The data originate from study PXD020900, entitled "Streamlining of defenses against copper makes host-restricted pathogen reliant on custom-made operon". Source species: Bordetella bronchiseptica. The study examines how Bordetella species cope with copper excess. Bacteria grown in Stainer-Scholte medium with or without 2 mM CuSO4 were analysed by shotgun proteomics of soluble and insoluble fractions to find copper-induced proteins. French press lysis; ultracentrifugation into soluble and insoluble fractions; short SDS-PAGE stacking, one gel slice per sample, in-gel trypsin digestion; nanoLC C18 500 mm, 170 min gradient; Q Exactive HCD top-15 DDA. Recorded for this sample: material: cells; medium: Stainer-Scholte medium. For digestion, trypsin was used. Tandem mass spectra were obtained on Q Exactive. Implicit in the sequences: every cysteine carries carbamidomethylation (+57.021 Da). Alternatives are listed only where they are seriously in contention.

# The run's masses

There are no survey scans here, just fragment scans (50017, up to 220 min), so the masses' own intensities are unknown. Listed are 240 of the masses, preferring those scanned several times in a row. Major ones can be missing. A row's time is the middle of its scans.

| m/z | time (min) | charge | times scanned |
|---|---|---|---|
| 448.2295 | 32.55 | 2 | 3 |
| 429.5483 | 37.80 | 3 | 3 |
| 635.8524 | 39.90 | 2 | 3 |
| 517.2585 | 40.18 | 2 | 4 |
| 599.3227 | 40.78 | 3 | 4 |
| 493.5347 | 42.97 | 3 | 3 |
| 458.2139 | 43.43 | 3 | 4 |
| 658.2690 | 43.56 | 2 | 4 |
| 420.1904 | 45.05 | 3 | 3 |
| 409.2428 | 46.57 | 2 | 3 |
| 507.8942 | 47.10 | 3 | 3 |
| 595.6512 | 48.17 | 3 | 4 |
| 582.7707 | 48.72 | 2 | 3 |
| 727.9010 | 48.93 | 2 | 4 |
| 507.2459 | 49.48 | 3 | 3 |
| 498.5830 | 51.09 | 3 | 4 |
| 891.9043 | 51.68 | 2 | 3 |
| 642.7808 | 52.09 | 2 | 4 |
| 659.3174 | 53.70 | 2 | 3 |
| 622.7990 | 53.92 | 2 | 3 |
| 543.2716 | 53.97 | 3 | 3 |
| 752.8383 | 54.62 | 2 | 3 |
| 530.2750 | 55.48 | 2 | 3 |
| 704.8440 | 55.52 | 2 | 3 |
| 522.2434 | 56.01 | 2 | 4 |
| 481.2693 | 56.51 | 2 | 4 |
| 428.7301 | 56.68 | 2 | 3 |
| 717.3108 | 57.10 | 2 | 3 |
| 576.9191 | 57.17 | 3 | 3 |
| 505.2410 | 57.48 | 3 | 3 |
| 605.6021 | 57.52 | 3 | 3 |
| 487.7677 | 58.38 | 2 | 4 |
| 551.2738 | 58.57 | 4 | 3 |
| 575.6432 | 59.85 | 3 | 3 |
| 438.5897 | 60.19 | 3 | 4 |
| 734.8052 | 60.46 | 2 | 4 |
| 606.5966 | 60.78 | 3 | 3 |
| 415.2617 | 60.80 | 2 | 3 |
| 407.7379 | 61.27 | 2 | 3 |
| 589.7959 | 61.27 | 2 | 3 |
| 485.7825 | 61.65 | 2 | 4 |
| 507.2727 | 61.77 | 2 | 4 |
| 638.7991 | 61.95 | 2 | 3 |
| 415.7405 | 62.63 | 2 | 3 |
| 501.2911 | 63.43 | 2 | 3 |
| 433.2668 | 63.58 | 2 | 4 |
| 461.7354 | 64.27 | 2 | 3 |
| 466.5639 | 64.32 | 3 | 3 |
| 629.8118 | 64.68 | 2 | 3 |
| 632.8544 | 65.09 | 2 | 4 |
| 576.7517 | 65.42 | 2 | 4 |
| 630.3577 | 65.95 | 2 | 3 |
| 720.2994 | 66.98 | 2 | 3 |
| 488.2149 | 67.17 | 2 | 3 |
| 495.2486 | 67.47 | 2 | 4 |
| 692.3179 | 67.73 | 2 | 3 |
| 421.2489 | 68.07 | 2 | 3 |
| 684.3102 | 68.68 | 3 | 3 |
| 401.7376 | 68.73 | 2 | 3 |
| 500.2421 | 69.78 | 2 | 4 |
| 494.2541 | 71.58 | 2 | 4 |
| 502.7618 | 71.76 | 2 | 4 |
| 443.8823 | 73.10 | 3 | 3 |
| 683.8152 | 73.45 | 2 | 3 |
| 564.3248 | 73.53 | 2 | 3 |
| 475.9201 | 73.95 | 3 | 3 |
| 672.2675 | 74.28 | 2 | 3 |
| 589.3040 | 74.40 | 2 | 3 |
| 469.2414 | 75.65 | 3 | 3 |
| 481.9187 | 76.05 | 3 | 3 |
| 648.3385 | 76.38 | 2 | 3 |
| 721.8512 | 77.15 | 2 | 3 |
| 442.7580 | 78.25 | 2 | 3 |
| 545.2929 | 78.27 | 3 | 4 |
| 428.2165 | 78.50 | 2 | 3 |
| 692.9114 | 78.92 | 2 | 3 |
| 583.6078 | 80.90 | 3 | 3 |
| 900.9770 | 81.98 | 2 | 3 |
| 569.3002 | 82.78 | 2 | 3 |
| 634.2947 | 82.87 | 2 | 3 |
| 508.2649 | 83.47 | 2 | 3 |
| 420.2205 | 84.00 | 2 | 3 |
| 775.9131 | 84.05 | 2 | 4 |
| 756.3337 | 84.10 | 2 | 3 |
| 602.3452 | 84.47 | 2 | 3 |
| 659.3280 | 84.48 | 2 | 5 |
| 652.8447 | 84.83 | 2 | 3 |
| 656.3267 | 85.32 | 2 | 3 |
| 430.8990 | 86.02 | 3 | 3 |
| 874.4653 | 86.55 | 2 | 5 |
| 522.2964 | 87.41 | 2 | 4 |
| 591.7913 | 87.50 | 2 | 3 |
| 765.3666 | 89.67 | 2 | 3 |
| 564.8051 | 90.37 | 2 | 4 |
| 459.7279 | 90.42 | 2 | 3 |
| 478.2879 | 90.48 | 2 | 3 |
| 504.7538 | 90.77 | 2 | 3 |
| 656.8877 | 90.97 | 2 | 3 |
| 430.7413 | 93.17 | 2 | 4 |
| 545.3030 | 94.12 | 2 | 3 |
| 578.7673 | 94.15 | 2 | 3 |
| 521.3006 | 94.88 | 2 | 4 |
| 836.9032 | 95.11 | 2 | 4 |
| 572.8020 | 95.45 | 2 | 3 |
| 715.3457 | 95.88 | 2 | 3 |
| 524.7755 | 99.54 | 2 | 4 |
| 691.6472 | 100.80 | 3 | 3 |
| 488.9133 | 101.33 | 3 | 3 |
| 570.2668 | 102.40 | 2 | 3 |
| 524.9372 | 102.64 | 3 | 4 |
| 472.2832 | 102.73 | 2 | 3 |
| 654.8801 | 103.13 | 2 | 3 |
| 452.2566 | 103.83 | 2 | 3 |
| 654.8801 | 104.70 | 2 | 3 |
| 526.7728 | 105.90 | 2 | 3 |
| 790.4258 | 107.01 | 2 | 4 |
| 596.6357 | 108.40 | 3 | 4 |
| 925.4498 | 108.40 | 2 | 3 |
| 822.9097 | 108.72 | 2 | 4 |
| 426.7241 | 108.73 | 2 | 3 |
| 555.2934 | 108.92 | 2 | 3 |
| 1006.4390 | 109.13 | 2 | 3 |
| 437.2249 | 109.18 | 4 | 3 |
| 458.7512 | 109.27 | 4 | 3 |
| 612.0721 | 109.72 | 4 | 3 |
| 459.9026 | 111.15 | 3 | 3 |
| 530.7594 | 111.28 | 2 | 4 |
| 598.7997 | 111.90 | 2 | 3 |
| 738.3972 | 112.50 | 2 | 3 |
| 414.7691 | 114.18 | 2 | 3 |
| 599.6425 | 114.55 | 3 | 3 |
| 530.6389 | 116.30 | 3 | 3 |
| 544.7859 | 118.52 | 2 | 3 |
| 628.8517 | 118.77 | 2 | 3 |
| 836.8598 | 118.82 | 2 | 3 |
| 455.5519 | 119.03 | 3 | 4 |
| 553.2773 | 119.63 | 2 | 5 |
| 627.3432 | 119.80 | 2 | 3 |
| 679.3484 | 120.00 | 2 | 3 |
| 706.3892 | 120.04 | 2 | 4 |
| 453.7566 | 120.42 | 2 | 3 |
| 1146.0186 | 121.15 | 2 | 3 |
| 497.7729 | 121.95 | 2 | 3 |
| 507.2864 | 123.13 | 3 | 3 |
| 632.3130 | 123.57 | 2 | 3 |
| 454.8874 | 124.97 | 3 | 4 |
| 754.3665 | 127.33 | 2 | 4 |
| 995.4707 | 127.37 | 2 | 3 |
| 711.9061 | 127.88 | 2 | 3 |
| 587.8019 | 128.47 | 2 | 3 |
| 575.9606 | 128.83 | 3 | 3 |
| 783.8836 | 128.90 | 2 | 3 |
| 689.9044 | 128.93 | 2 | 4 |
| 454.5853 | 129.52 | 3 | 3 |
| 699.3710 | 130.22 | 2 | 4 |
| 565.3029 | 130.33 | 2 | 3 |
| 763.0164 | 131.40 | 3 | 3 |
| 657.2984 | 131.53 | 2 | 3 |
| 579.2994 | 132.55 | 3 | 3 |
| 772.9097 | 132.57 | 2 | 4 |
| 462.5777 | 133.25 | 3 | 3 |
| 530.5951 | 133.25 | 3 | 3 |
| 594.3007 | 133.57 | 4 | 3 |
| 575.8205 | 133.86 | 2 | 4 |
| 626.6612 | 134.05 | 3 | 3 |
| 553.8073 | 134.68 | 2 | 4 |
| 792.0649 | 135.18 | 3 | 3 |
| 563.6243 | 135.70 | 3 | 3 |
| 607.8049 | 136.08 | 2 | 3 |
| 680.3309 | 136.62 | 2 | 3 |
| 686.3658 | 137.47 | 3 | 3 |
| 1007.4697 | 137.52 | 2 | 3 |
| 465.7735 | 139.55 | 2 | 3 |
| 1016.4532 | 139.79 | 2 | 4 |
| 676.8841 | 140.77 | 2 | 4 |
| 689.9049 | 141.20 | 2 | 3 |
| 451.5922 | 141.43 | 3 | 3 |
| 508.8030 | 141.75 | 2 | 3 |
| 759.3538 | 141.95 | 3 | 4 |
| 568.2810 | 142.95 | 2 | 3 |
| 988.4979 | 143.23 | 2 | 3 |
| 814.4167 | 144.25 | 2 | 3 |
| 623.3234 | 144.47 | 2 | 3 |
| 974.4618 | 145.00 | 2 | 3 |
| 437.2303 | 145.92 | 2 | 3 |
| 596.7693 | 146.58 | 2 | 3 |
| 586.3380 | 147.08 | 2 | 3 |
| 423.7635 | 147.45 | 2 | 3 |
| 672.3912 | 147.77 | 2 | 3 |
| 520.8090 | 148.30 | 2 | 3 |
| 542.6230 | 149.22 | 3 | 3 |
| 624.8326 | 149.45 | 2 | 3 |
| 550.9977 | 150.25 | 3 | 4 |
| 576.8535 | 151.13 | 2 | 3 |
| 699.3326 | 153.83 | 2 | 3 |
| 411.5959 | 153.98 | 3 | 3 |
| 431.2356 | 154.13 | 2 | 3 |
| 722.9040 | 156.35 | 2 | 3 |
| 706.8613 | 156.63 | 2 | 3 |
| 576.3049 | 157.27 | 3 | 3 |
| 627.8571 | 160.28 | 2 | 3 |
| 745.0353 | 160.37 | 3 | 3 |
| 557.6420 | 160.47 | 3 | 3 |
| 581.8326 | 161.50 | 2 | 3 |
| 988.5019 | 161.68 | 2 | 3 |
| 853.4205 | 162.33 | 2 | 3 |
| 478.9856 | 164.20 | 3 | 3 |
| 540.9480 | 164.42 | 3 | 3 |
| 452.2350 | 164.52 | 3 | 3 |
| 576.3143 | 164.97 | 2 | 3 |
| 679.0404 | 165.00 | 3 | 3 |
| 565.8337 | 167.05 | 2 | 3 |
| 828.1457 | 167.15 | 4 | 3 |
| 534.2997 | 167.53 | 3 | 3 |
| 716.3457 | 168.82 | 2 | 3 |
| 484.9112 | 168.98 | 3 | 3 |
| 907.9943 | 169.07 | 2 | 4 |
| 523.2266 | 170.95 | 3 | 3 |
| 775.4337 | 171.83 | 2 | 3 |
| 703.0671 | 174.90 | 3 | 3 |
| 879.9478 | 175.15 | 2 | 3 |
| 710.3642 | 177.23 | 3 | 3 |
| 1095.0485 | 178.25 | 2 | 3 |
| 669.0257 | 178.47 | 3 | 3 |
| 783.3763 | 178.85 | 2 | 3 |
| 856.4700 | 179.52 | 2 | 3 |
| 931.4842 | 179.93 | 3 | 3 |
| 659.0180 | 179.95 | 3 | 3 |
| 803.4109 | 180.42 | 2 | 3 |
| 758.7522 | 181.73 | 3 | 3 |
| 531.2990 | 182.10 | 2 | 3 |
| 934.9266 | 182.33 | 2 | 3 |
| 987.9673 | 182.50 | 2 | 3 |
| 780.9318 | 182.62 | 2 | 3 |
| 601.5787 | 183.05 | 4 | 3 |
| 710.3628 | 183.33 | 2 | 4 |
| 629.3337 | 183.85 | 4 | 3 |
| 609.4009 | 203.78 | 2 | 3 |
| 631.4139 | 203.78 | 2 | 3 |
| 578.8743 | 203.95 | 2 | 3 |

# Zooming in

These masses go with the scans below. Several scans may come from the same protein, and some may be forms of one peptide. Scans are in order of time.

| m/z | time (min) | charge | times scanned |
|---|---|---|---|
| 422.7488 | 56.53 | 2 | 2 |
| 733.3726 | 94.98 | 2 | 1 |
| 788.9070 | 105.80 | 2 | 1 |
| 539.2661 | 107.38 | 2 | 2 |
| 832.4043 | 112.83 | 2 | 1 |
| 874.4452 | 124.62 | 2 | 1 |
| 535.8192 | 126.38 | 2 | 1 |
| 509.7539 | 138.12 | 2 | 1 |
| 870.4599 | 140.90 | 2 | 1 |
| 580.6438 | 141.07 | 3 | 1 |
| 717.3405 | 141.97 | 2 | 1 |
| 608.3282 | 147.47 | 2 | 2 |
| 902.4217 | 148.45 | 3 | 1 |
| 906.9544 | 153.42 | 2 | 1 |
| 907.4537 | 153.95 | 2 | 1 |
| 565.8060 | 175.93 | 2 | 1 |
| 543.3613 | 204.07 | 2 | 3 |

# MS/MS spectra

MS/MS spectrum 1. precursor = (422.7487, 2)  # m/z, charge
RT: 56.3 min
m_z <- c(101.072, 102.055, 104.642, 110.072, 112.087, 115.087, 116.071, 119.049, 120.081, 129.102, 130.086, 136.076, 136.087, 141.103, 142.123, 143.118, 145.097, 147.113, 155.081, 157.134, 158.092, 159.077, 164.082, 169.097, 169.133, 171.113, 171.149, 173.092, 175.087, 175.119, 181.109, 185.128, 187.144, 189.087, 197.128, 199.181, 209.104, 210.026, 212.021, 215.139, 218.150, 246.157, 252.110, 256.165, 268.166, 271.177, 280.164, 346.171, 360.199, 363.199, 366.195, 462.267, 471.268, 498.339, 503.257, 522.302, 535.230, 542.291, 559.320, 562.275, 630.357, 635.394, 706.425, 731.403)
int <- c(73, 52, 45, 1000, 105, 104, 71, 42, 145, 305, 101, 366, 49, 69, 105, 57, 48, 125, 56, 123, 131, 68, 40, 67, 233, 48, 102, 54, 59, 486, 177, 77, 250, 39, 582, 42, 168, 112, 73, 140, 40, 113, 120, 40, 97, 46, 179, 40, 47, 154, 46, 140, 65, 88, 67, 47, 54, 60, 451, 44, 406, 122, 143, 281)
Peak labels: 175.119 y1, 363.199 y3, 462.267 y4, 559.320 y5, 280.164 y5++, 630.357 y6, 731.403 y7, 215.139 b2, 158.092 y1-NH3, 346.171 y3-NH3, 542.291 y5-NH3, 197.128 b2-H2O, 268.166 b3-H2O, 187.144 a2, 112.087 R-NH3 immonium
Peptide call: ITAPVSTR
Conf.: firm, 99%
Alternatives: none in contention

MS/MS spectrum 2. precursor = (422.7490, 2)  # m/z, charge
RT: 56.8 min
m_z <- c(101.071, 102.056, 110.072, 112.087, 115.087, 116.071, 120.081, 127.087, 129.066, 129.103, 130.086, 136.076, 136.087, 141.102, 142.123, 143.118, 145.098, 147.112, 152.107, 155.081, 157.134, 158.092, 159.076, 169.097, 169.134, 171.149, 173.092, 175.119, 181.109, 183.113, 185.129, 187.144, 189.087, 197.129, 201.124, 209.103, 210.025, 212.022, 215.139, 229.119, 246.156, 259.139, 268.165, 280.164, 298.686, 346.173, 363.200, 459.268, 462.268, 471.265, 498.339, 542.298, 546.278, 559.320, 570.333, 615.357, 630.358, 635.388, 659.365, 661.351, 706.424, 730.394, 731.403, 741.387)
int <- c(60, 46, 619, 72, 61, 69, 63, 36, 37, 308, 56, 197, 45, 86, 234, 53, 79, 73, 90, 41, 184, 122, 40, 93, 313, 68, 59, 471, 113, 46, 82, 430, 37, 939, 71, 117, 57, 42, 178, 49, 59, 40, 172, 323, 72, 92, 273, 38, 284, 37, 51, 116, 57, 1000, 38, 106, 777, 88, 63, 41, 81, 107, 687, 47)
The same precursor as scan 1. The peaks in common include scan 1's b2, y1, y3, y4, y5, y5++, y6 and y7.
Peak labels: 175.119 y1, 363.200 y3, 462.268 y4, 559.320 y5, 280.164 y5++, 630.358 y6, 731.403 y7, 215.139 b2, 158.092 y1-NH3, 259.139 y2-NH3, 346.173 y3-NH3, 542.298 y5-NH3, 197.129 b2-H2O, 268.165 b3-H2O, 187.144 a2, 141.102 internal-AP-CO, 145.098 internal-TA-CO, 155.081 internal-TA-H2O, 169.097 internal-AP, 173.092 internal-TA, 189.087 internal-ST, 112.087 R-NH3 immonium
Peptide call: ITAPVSTR
Conf.: firm, 99%
Alternatives: none in contention

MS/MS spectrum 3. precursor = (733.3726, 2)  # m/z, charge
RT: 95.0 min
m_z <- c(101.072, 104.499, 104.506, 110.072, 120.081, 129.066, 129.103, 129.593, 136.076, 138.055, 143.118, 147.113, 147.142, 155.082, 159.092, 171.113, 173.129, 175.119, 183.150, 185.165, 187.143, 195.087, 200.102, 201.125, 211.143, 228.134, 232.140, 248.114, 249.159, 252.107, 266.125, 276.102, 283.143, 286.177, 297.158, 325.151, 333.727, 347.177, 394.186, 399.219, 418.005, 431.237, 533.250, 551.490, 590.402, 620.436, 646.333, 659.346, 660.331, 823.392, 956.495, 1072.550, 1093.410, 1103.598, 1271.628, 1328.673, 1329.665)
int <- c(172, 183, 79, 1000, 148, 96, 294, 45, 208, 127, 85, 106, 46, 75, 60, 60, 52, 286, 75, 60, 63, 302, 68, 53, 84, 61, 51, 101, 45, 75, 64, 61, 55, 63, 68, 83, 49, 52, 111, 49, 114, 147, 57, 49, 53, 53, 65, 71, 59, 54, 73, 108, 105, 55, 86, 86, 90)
Peak labels: 175.119 y1, 232.140 y2, 431.237 y4, 659.346 y6, 1072.550 y9, 1328.673 y12, 195.087 b2, 266.125 b3, 394.186 b4, 248.114 b3-H2O, 129.066 internal-GA, 200.102 internal-AQ, 228.134 internal-QV, 101.072 Q immonium, 110.072 H immonium, 159.092 W immonium, 1329.665 y12 M+1
Peptide call: HGAQWQVLDAQGR
Conf.: good, 90%
Alternatives: none in contention

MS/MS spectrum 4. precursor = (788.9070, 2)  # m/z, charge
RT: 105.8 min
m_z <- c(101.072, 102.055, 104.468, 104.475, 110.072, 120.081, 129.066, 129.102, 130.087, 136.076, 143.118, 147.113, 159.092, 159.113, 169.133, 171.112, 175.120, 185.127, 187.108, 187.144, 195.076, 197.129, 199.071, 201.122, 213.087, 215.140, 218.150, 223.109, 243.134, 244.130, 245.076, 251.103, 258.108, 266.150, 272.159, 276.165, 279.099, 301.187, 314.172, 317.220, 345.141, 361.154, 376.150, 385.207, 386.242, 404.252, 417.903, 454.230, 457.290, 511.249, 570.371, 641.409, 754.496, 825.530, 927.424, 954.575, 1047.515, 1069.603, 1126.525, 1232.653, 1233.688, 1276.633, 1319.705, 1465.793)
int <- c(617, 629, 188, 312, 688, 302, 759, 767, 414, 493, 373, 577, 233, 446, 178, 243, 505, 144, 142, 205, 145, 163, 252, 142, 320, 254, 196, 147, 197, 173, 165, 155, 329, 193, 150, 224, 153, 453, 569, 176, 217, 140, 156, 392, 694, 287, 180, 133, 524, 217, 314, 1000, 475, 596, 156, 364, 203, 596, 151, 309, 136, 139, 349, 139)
Peak labels: 147.113 y1, 301.187 y3, 457.290 y4, 570.371 y5, 641.409 y6, 754.496 y7, 825.530 y8, 954.575 y9, 1069.603 y10, 1232.653 y11, 1319.705 y12, 129.066 b2, 258.108 b3, 345.141 b4, 1276.633 b12, 129.102 y1-H2O, 130.087 y1-NH3, 187.108 y2-NH3, 101.072 a2, 185.127 internal-AI, 223.109 internal-SY-CO, 245.076 internal-DE, 251.103 internal-SY, 279.099 internal-YD, 314.172 internal-EAI, 385.207 internal-EAIA, 102.055 E immonium, 136.076 Y immonium
Peptide call: GAESYDEAIAIRPGK
Conf.: good, 90%
Alternatives: none in contention

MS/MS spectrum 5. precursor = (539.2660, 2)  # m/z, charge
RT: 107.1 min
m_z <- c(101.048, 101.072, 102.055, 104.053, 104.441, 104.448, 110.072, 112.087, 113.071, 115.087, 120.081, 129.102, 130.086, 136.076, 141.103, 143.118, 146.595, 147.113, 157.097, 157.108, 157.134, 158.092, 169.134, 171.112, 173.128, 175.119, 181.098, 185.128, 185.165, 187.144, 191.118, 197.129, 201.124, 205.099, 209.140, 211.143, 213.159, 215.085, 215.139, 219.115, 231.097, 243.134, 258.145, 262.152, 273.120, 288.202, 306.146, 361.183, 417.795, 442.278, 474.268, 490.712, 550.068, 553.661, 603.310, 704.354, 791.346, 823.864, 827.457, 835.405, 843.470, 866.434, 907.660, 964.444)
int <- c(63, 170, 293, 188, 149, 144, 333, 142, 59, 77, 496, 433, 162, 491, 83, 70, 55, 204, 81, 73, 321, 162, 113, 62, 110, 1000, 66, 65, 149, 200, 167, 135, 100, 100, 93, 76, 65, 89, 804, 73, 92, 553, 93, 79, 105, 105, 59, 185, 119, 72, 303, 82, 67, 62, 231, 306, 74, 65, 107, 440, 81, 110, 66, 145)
Peak labels: 175.119 y1, 361.183 y3, 474.268 y4, 603.310 y5, 704.354 y6, 835.405 y7, 964.444 y8, 243.134 b2, 157.108 y1-H2O, 158.092 y1-NH3, 273.120 y2-NH3, 215.139 a2, 102.055 E immonium, 104.053 M immonium, 112.087 R-NH3 immonium
Peptide call: LEMTEIADR
Conf.: firm, 99%
Alternatives: none in contention

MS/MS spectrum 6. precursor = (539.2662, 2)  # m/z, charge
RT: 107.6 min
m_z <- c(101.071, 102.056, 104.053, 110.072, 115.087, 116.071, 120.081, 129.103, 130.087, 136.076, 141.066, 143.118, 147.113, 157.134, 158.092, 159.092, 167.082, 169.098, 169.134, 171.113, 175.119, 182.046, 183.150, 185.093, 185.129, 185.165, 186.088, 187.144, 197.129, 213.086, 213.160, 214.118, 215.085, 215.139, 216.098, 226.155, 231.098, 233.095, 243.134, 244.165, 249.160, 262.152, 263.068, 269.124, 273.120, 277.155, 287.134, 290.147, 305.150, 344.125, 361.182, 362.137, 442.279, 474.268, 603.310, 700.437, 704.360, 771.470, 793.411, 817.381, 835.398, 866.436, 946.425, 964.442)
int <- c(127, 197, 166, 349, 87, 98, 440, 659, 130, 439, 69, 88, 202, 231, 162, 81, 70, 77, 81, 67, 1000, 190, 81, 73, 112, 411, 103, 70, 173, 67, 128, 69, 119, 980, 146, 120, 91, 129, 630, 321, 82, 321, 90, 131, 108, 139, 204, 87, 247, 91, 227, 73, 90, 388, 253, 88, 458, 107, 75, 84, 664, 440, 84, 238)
Same precursor as scan 5. Shared peaks include scan 5's b2, y1, y3, y4, y5, y6, y7 and y8.
Peak labels: 175.119 y1, 290.147 y2, 361.182 y3, 474.268 y4, 603.310 y5, 704.360 y6, 835.398 y7, 964.442 y8, 243.134 b2, 158.092 y1-NH3, 273.120 y2-NH3, 817.381 y7-H2O, 946.425 y8-H2O, 215.139 a2, 157.134 internal-IA-CO, 185.129 internal-IA, 213.086 internal-TE-H2O, 215.085 internal-MT-H2O, 231.098 internal-TE, 233.095 internal-MT, 344.125 internal-EMT-H2O, 362.137 internal-EMT, 102.056 E immonium, 104.053 M immonium
Peptide call: LEMTEIADR
Conf.: firm, 99%
Alternatives: none in contention

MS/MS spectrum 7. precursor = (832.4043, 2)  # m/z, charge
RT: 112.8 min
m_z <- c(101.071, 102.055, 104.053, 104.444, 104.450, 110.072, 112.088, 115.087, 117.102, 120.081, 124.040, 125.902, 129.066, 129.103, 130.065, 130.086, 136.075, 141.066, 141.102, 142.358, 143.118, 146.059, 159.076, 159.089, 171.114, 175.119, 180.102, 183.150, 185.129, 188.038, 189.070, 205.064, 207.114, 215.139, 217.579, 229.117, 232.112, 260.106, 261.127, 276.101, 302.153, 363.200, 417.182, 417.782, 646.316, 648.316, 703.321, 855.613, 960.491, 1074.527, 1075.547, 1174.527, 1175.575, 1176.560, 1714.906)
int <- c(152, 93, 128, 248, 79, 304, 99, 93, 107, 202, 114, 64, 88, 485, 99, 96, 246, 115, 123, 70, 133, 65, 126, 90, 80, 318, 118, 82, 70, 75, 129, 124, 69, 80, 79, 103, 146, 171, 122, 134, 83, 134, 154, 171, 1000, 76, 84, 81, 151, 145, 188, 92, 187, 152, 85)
Peak labels: 175.119 y1, 363.200 y3, 646.316 y6, 960.491 y8, 1074.527 y9, 1175.575 y10, 189.070 b2, 302.153 b3, 417.182 b4, 102.055 E immonium, 104.053 M immonium, 112.088 R-NH3 immonium, 159.089 W immonium
Peptide call: MGLDATNKWPGETSR with an M+1 precursor
Conf.: firm, 99%
Alternatives: none in contention

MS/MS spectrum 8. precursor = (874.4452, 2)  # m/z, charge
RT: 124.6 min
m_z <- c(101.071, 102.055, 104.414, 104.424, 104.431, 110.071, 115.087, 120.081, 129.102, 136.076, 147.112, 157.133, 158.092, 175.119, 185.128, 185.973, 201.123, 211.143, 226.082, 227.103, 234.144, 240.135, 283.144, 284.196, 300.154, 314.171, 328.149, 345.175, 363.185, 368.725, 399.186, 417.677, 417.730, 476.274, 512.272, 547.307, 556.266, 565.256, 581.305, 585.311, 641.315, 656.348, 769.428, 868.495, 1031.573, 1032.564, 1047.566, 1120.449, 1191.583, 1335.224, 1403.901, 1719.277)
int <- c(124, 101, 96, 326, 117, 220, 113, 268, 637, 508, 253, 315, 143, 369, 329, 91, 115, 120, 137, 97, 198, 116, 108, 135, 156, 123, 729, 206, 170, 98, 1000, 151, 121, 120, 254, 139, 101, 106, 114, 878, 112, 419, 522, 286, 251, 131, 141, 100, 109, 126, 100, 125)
Peak labels: 175.119 y1, 585.311 y6, 656.348 y7, 769.428 y8, 868.495 y9, 1031.573 y10, 1191.583 y11, 185.128 b2, 314.171 b3, 556.266 b5, 158.092 y1-NH3, 157.133 a2, 240.135 internal-APA, 284.196 internal-VLA, 101.071 Q immonium, 102.055 E immonium, 136.076 Y immonium
Peptide call: AIENQCYVLAPAQGGR with an M+1 precursor
Conf.: good, 90%
Alternatives: none in contention

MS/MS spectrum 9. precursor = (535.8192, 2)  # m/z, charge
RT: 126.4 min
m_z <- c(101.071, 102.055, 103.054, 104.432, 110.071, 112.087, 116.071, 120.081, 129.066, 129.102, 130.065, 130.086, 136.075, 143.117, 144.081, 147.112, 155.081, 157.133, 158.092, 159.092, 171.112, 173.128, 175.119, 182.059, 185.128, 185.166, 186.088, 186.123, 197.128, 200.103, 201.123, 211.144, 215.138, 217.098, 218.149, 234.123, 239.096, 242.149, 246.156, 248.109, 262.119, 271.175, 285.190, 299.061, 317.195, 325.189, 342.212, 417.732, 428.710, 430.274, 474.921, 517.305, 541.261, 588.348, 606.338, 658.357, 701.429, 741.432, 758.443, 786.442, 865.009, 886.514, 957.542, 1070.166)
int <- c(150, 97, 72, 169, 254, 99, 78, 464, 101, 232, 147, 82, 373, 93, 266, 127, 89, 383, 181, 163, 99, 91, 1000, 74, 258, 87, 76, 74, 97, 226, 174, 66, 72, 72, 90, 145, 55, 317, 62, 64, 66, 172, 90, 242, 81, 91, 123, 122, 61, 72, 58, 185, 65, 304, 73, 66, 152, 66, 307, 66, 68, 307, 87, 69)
Peak labels: 175.119 y1, 246.156 y2, 317.195 y3, 430.274 y4, 517.305 y5, 588.348 y6, 701.429 y7, 758.443 y8, 886.514 y10, 957.542 y11, 185.128 b2, 242.149 b3, 158.092 y1-NH3, 342.212 y7-H2O++, 741.432 y8-NH3, 157.133 a2, 186.088 internal-GAG, 200.103 internal-AGA, 112.087 R-NH3 immonium
Peptide call: LAGAGLASLAAR
Conf.: firm, 99%
Alternatives: none in contention

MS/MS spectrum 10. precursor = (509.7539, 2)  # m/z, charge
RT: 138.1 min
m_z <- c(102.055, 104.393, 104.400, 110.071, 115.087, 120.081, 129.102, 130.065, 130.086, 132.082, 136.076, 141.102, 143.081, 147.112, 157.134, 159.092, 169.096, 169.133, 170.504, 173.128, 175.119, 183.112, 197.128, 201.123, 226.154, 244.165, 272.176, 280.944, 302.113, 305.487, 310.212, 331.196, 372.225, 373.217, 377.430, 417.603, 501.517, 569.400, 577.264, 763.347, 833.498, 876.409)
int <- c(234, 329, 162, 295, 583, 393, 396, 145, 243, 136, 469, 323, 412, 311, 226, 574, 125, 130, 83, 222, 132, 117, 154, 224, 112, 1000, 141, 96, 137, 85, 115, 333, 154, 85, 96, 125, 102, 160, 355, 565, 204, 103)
Peak labels: 147.112 y1, 244.165 y2, 331.196 y3, 577.264 y5, 763.347 y6, 143.081 b2, 129.102 y1-H2O, 130.086 y1-NH3, 226.154 y2-H2O, 115.087 a2, 302.113 internal-WD, 159.092 W immonium
Peptide call: AALWDMSPK
Conf.: firm, 99%
Alternatives: none in contention

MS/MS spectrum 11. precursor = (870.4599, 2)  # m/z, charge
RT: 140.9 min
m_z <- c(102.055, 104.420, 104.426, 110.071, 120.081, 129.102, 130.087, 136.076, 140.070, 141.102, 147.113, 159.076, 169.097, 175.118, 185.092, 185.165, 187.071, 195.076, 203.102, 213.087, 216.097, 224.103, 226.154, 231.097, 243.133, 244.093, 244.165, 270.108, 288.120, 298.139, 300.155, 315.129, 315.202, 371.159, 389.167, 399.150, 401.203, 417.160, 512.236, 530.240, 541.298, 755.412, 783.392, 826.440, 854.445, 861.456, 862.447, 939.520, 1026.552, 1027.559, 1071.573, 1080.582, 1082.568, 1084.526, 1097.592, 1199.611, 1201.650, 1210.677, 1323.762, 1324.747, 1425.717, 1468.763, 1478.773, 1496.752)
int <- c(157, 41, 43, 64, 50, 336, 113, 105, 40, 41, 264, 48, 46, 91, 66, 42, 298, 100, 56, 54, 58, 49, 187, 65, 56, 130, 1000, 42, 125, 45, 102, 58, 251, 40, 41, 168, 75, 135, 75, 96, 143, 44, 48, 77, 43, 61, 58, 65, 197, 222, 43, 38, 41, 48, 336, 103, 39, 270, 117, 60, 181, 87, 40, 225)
Peak labels: 147.113 y1, 244.165 y2, 315.202 y3, 541.298 y5, 826.440 y7, 939.520 y8, 1026.552 y9, 1097.592 y10, 1210.677 y11, 1323.762 y12, 755.412 y14++, 231.097 b2, 288.120 b3, 417.160 b4, 530.240 b5, 1425.717 b13, 1496.752 b14, 129.102 y1-H2O, 130.087 y1-NH3, 226.154 y2-H2O, 213.087 b2-H2O, 270.108 b3-H2O, 399.150 b4-H2O, 512.236 b5-H2O, 783.392 b8-H2O, 102.055 a1, 203.102 a2, 389.167 a4, 1468.763 a14, 861.456 prec-H2O++, 141.102 internal-AP-CO, 159.076 internal-TG, 169.097 internal-AP, 187.071 internal-GE, 243.133 internal-EL, 298.139 internal-PEA, 300.155 internal-GEL, 401.203 internal-TGEL, 1027.559 y9 M+1
Peptide call: ETGELLASLREPEAPK
Conf.: firm, 99%
Alternatives: none in contention

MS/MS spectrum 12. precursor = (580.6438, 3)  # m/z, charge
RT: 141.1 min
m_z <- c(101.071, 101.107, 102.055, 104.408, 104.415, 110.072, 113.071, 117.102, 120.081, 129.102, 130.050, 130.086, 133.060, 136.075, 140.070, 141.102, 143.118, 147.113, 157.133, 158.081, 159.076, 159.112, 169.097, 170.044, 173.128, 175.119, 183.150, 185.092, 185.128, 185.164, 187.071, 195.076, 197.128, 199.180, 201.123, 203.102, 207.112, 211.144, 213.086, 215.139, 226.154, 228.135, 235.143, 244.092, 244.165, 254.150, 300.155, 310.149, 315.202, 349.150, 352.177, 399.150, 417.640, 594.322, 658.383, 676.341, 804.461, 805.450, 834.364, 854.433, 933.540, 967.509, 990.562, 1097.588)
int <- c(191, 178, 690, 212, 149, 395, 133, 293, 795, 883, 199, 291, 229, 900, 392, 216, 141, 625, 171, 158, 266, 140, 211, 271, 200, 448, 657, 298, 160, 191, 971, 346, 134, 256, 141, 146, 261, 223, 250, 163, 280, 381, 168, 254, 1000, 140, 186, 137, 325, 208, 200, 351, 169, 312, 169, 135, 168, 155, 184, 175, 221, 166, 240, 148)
Same neutral mass as scan 11, in a different charge state and at about the same time. The peaks in common include that scan's y1, y2, y3 and y10.
Peak labels: 147.113 y1, 244.165 y2, 315.202 y3, 1097.588 y10, 129.102 y1-H2O, 130.086 y1-NH3, 226.154 y2-H2O, 213.086 b2-H2O, 399.150 b4-H2O, 102.055 a1, 203.102 a2, 300.155 internal-GEL, 101.107 K immonium
Peptide call: ETGELLASLREPEAPK
Conf.: good, 90%
Alternatives: none in contention

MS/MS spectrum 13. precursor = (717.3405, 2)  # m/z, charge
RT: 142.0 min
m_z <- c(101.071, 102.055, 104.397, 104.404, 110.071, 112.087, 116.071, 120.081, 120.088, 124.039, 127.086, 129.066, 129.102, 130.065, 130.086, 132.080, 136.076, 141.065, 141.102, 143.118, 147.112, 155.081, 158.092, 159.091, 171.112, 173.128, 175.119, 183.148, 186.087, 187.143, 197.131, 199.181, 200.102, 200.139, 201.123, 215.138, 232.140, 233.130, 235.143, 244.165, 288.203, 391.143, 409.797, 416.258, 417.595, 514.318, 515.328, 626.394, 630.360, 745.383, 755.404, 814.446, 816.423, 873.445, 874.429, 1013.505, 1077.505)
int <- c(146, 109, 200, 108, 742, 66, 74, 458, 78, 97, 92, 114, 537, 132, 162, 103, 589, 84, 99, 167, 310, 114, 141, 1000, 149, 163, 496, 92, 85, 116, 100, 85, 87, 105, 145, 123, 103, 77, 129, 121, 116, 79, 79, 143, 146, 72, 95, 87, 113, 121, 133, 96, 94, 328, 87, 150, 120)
Peak labels: 175.119 y1, 288.203 y2, 416.258 y4, 515.328 y5, 630.360 y6, 745.383 y7, 816.423 y8, 873.445 y9, 1077.505 y11, 171.112 b2, 158.092 y1-NH3, 1013.505 y11-CH4SO, 143.118 a2, 391.143 internal-WGM(+15.99), 112.087 R-NH3 immonium, 159.091 W immonium
Peptide call: VAWGM(+15.99)GADDVGALR
Conf.: good, 90%
Alternatives: none in contention

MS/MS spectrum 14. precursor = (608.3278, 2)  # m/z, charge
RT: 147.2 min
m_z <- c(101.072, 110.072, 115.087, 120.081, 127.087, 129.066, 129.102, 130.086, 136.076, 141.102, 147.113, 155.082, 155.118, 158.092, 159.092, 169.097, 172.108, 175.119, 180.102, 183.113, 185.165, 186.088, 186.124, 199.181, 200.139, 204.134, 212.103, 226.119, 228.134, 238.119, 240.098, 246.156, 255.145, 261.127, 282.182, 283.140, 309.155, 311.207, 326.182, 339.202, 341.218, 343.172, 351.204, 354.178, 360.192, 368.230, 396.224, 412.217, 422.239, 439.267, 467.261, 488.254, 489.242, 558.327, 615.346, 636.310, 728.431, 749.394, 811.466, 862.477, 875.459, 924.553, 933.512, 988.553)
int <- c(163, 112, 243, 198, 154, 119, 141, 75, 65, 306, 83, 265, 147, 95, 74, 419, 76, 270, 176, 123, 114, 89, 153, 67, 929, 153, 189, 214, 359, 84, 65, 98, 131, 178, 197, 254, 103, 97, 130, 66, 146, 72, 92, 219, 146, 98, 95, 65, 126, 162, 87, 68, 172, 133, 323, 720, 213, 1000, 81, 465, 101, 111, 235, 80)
Peak labels: 175.119 y1, 246.156 y2, 489.242 y4, 636.310 y5, 749.394 y6, 862.477 y7, 933.512 y8, 129.066 b2, 186.088 b3, 283.140 b4, 354.178 b5, 467.261 b6, 343.172 y3-NH3, 101.072 a2, 158.092 a3, 255.145 a4, 326.182 a5, 439.267 a6, 212.103 internal-GGP, 226.119 internal-GPA, 282.182 internal-PAL, 339.202 internal-GPAL, 120.081 F immonium
Peptide call: AGGPALLFENAR
Conf.: firm, 99%
Alternatives: none in contention
Further peaks fit a co-eluting peptide: NILM(+15.99)IGPTGVGK [z=2] - 147.113 y1, 204.134 y2, 228.134 b2, 341.218 b3, 488.254 b4, 558.327 y6, 615.346 y7, 728.431 y8, 875.459 y9, 988.553 y10

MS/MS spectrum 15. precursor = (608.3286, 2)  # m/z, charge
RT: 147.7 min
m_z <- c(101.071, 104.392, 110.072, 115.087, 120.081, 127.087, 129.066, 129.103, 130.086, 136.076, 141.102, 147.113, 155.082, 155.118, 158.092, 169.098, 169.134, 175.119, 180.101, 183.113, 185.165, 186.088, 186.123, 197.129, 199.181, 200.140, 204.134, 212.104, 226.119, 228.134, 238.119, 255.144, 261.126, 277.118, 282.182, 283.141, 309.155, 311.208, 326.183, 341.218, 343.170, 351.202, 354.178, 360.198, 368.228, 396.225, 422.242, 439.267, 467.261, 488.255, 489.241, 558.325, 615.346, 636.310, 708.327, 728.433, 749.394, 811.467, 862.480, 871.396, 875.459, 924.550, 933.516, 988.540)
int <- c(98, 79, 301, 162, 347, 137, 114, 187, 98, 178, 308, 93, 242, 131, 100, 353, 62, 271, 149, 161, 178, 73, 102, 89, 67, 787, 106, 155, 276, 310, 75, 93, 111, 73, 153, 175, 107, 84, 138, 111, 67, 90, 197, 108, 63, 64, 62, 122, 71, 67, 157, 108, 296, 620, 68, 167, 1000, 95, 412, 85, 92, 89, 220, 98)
The same precursor as scan 14. Shared peaks include that scan's b5, b6, y1, y4, y5, y6, y7 and y8.
Peak labels: 175.119 y1, 360.198 y3, 489.241 y4, 636.310 y5, 749.394 y6, 862.480 y7, 933.516 y8, 129.066 b2, 186.088 b3, 283.141 b4, 354.178 b5, 467.261 b6, 343.170 y3-NH3, 101.071 a2, 158.092 a3, 255.144 a4, 326.183 a5, 439.267 a6, 212.104 internal-GGP, 226.119 internal-GPA, 282.182 internal-PAL, 120.081 F immonium
Peptide call: AGGPALLFENAR
Conf.: firm, 99%
Alternatives: none in contention
Further peaks fit a co-eluting peptide: NILM(+15.99)IGPTGVGK [z=2] - 147.113 y1, 204.134 y2, 228.134 b2, 341.218 b3, 488.255 b4, 558.325 y6, 615.346 y7, 728.433 y8

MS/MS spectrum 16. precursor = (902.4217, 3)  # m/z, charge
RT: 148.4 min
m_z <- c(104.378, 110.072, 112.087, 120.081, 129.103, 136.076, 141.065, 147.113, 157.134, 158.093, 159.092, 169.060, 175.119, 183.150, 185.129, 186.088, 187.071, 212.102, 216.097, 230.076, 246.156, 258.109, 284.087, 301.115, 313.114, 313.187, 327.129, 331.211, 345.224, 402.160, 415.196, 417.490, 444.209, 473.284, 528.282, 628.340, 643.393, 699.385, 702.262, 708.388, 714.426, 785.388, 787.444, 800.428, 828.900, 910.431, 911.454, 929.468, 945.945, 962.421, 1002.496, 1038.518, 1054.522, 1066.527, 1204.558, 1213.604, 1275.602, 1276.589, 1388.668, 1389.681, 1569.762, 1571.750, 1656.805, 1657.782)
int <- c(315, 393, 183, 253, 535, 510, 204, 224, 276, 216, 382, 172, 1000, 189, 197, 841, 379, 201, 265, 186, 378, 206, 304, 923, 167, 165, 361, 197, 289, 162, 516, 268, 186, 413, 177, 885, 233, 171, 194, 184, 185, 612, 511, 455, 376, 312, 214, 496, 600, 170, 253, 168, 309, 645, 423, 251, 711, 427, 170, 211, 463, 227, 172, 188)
Peak labels: 175.119 y1, 345.224 y3, 628.340 y6, 699.385 y7, 800.428 y8, 929.468 y9, 1066.527 y10, 1213.604 y11, 1569.762 y15, 785.388 y15++, 1656.805 y16, 828.900 y16++, 910.431 y17++, 945.945 y18++, 1002.496 y19++, 186.088 b2, 301.115 b3, 702.262 b8, 911.454 y9-H2O, 169.060 b2-NH3, 284.087 b3-NH3, 158.093 a2, 157.134 internal-AI-CO, 185.129 internal-AI, 187.071 internal-DA, 216.097 internal-SGA, 230.076 internal-ND, 258.109 internal-GEA, 313.187 internal-GAIA, 110.072 H immonium, 112.087 R-NH3 immonium, 120.081 F immonium, 136.076 Y immonium
Peptide call: ANDADSGAIAYSPSTAFHETAPGEAVR
Conf.: firm, 99%
Alternatives: none in contention

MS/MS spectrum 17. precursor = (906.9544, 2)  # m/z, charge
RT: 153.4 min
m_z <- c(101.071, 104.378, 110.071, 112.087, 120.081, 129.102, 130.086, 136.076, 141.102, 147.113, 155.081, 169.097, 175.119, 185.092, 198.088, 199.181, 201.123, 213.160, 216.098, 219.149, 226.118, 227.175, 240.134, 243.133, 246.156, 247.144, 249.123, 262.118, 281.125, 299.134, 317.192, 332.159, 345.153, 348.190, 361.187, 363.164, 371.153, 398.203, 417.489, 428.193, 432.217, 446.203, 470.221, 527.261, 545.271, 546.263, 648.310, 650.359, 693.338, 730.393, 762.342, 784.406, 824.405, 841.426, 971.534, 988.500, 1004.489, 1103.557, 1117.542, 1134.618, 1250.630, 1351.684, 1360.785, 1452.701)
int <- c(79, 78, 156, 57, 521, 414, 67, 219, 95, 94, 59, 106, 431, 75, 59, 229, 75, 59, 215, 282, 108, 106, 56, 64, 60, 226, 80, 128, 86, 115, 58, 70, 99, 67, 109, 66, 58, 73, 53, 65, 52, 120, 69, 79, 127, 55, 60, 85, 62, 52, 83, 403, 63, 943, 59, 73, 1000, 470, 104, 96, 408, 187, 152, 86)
Peak labels: 175.119 y1, 246.156 y2, 317.192 y3, 784.406 y8, 841.426 y9, 1004.489 y10, 1103.557 y11, 1250.630 y12, 1351.684 y13, 247.144 b2, 361.187 b3, 824.405 y9-NH3, 545.271 b5-H2O, 219.149 a2, 155.081 internal-GP, 198.088 internal-NT-H2O, 216.098 internal-NT, 249.123 internal-TF, 262.118 internal-FN, 345.153 internal-FNT-H2O, 348.190 internal-TFV, 363.164 internal-FNT, 101.071 Q immonium, 112.087 R-NH3 immonium, 120.081 F immonium, 136.076 Y immonium
Peptide call: VFNTTFVYGPGGQQAAR
Conf.: firm, 99%
Alternatives: none in contention

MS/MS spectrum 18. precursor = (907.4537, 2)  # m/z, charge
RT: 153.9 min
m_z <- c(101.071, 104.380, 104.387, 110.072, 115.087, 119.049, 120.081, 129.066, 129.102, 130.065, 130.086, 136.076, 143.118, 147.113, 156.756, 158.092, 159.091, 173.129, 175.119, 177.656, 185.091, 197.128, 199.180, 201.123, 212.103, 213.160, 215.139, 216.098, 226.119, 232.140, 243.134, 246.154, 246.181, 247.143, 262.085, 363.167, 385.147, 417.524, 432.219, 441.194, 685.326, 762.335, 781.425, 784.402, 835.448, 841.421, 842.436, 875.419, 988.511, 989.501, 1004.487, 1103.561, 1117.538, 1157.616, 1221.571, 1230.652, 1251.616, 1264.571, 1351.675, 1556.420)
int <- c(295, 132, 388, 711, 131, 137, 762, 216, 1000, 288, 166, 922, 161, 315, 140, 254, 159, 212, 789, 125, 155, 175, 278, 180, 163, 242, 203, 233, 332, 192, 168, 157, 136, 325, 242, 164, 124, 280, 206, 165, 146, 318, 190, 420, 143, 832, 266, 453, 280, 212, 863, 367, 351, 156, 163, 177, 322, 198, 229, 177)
Peak labels: 175.119 y1, 246.154 y2, 784.402 y8, 841.421 y9, 1004.487 y10, 1103.561 y11, 1351.675 y13, 247.143 b2, 158.092 y1-NH3, 212.103 internal-GPG, 363.167 internal-FNT, 101.071 Q immonium, 120.081 F immonium, 136.076 Y immonium
Peptide call: VFNTTFVYGPGGQQAAR with an M+1 precursor
Conf.: good, 90%
Alternatives: VFN(+0.98)TTFVYGPGGQQAAR, speculative, 10%

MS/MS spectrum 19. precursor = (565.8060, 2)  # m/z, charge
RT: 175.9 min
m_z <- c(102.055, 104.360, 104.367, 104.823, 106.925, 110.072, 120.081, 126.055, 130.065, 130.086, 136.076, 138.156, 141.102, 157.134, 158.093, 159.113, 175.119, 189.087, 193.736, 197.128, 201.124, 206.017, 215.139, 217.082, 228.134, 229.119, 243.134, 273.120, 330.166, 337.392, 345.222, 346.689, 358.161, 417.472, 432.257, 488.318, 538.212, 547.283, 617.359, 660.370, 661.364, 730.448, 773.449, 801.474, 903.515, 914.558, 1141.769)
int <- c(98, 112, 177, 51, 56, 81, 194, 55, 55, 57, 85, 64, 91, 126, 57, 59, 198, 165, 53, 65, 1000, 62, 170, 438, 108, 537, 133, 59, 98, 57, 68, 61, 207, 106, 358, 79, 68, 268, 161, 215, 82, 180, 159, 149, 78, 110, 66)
Peak labels: nothing assigned
Peptide call: none found

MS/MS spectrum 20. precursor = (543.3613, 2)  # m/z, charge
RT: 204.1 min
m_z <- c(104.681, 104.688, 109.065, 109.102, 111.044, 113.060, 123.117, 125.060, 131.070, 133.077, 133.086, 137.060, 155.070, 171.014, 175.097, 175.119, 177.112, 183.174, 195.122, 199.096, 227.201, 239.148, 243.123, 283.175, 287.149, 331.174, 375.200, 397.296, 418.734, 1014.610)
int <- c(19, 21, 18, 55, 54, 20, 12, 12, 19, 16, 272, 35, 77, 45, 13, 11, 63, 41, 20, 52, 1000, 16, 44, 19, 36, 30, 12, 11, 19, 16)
Peak labels: nothing assigned
Peptide call: unknown

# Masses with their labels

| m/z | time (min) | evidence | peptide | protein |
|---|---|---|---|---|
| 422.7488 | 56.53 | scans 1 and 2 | ITAPVSTR | ubiD |
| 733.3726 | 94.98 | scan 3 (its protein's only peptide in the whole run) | HGAQWQVLDAQGR | mnmC (rests on one peptide) |
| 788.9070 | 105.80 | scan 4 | GAESYDEAIAIRPGK | Hydrolase (A0A0H3LU38) |
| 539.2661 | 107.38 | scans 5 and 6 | LEMTEIADR | ubiD |
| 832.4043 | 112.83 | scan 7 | MGLDATNKWPGETSR with an M+1 precursor | ubiD |
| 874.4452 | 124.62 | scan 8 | AIENQCYVLAPAQGGR with an M+1 precursor | Hydrolase (A0A0H3LU38) |
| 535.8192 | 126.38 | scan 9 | LAGAGLASLAAR | DNA 3'-5' helicase (A0ABR4R8W0) |
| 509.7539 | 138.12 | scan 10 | AALWDMSPK | ubiD |
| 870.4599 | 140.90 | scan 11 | ETGELLASLREPEAPK | ubiD |
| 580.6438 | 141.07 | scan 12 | ETGELLASLREPEAPK | ubiD |
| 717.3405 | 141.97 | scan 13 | VAWGM(+15.99)GADDVGALR | ubiD |
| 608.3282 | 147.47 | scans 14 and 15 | AGGPALLFENAR | ubiD |
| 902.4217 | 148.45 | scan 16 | ANDADSGAIAYSPSTAFHETAPGEAVR | DNA 3'-5' helicase (A0ABR4R8W0) |
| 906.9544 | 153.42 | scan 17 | VFNTTFVYGPGGQQAAR | Hydrolase (A0A0H3LU38) |
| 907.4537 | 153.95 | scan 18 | VFNTTFVYGPGGQQAAR with an M+1 precursor | Hydrolase (A0A0H3LU38) |
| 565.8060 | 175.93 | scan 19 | unassigned | - |
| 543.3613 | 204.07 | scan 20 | likely an ethoxylated polymer, in a series with steps of C2H4O | - |

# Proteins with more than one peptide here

- Scans 1, 2, 5, 6, 7, 10, 11, 12, 13, 14 and 15: 7 peptides of 3-octaprenyl-4-hydroxybenzoate carboxy-lyase (ubiD, Q7WML9). These scans cover residues 22-38, 42-53, 74-103, 117-125 and 475-489 of its 514 residues.
- Scans 4, 8, 17 and 18: 3 peptides of Hydrolase (BB1933, A0A0H3LU38). These scans cover residues 106-122, 134-148 and 206-221 of its 276 residues.
- Scans 9 and 16: 2 peptides of DNA 3'-5' helicase (L490_1209, A0ABR4R8W0). These scans cover residues 501-527 and 930-941 of its 1134 residues.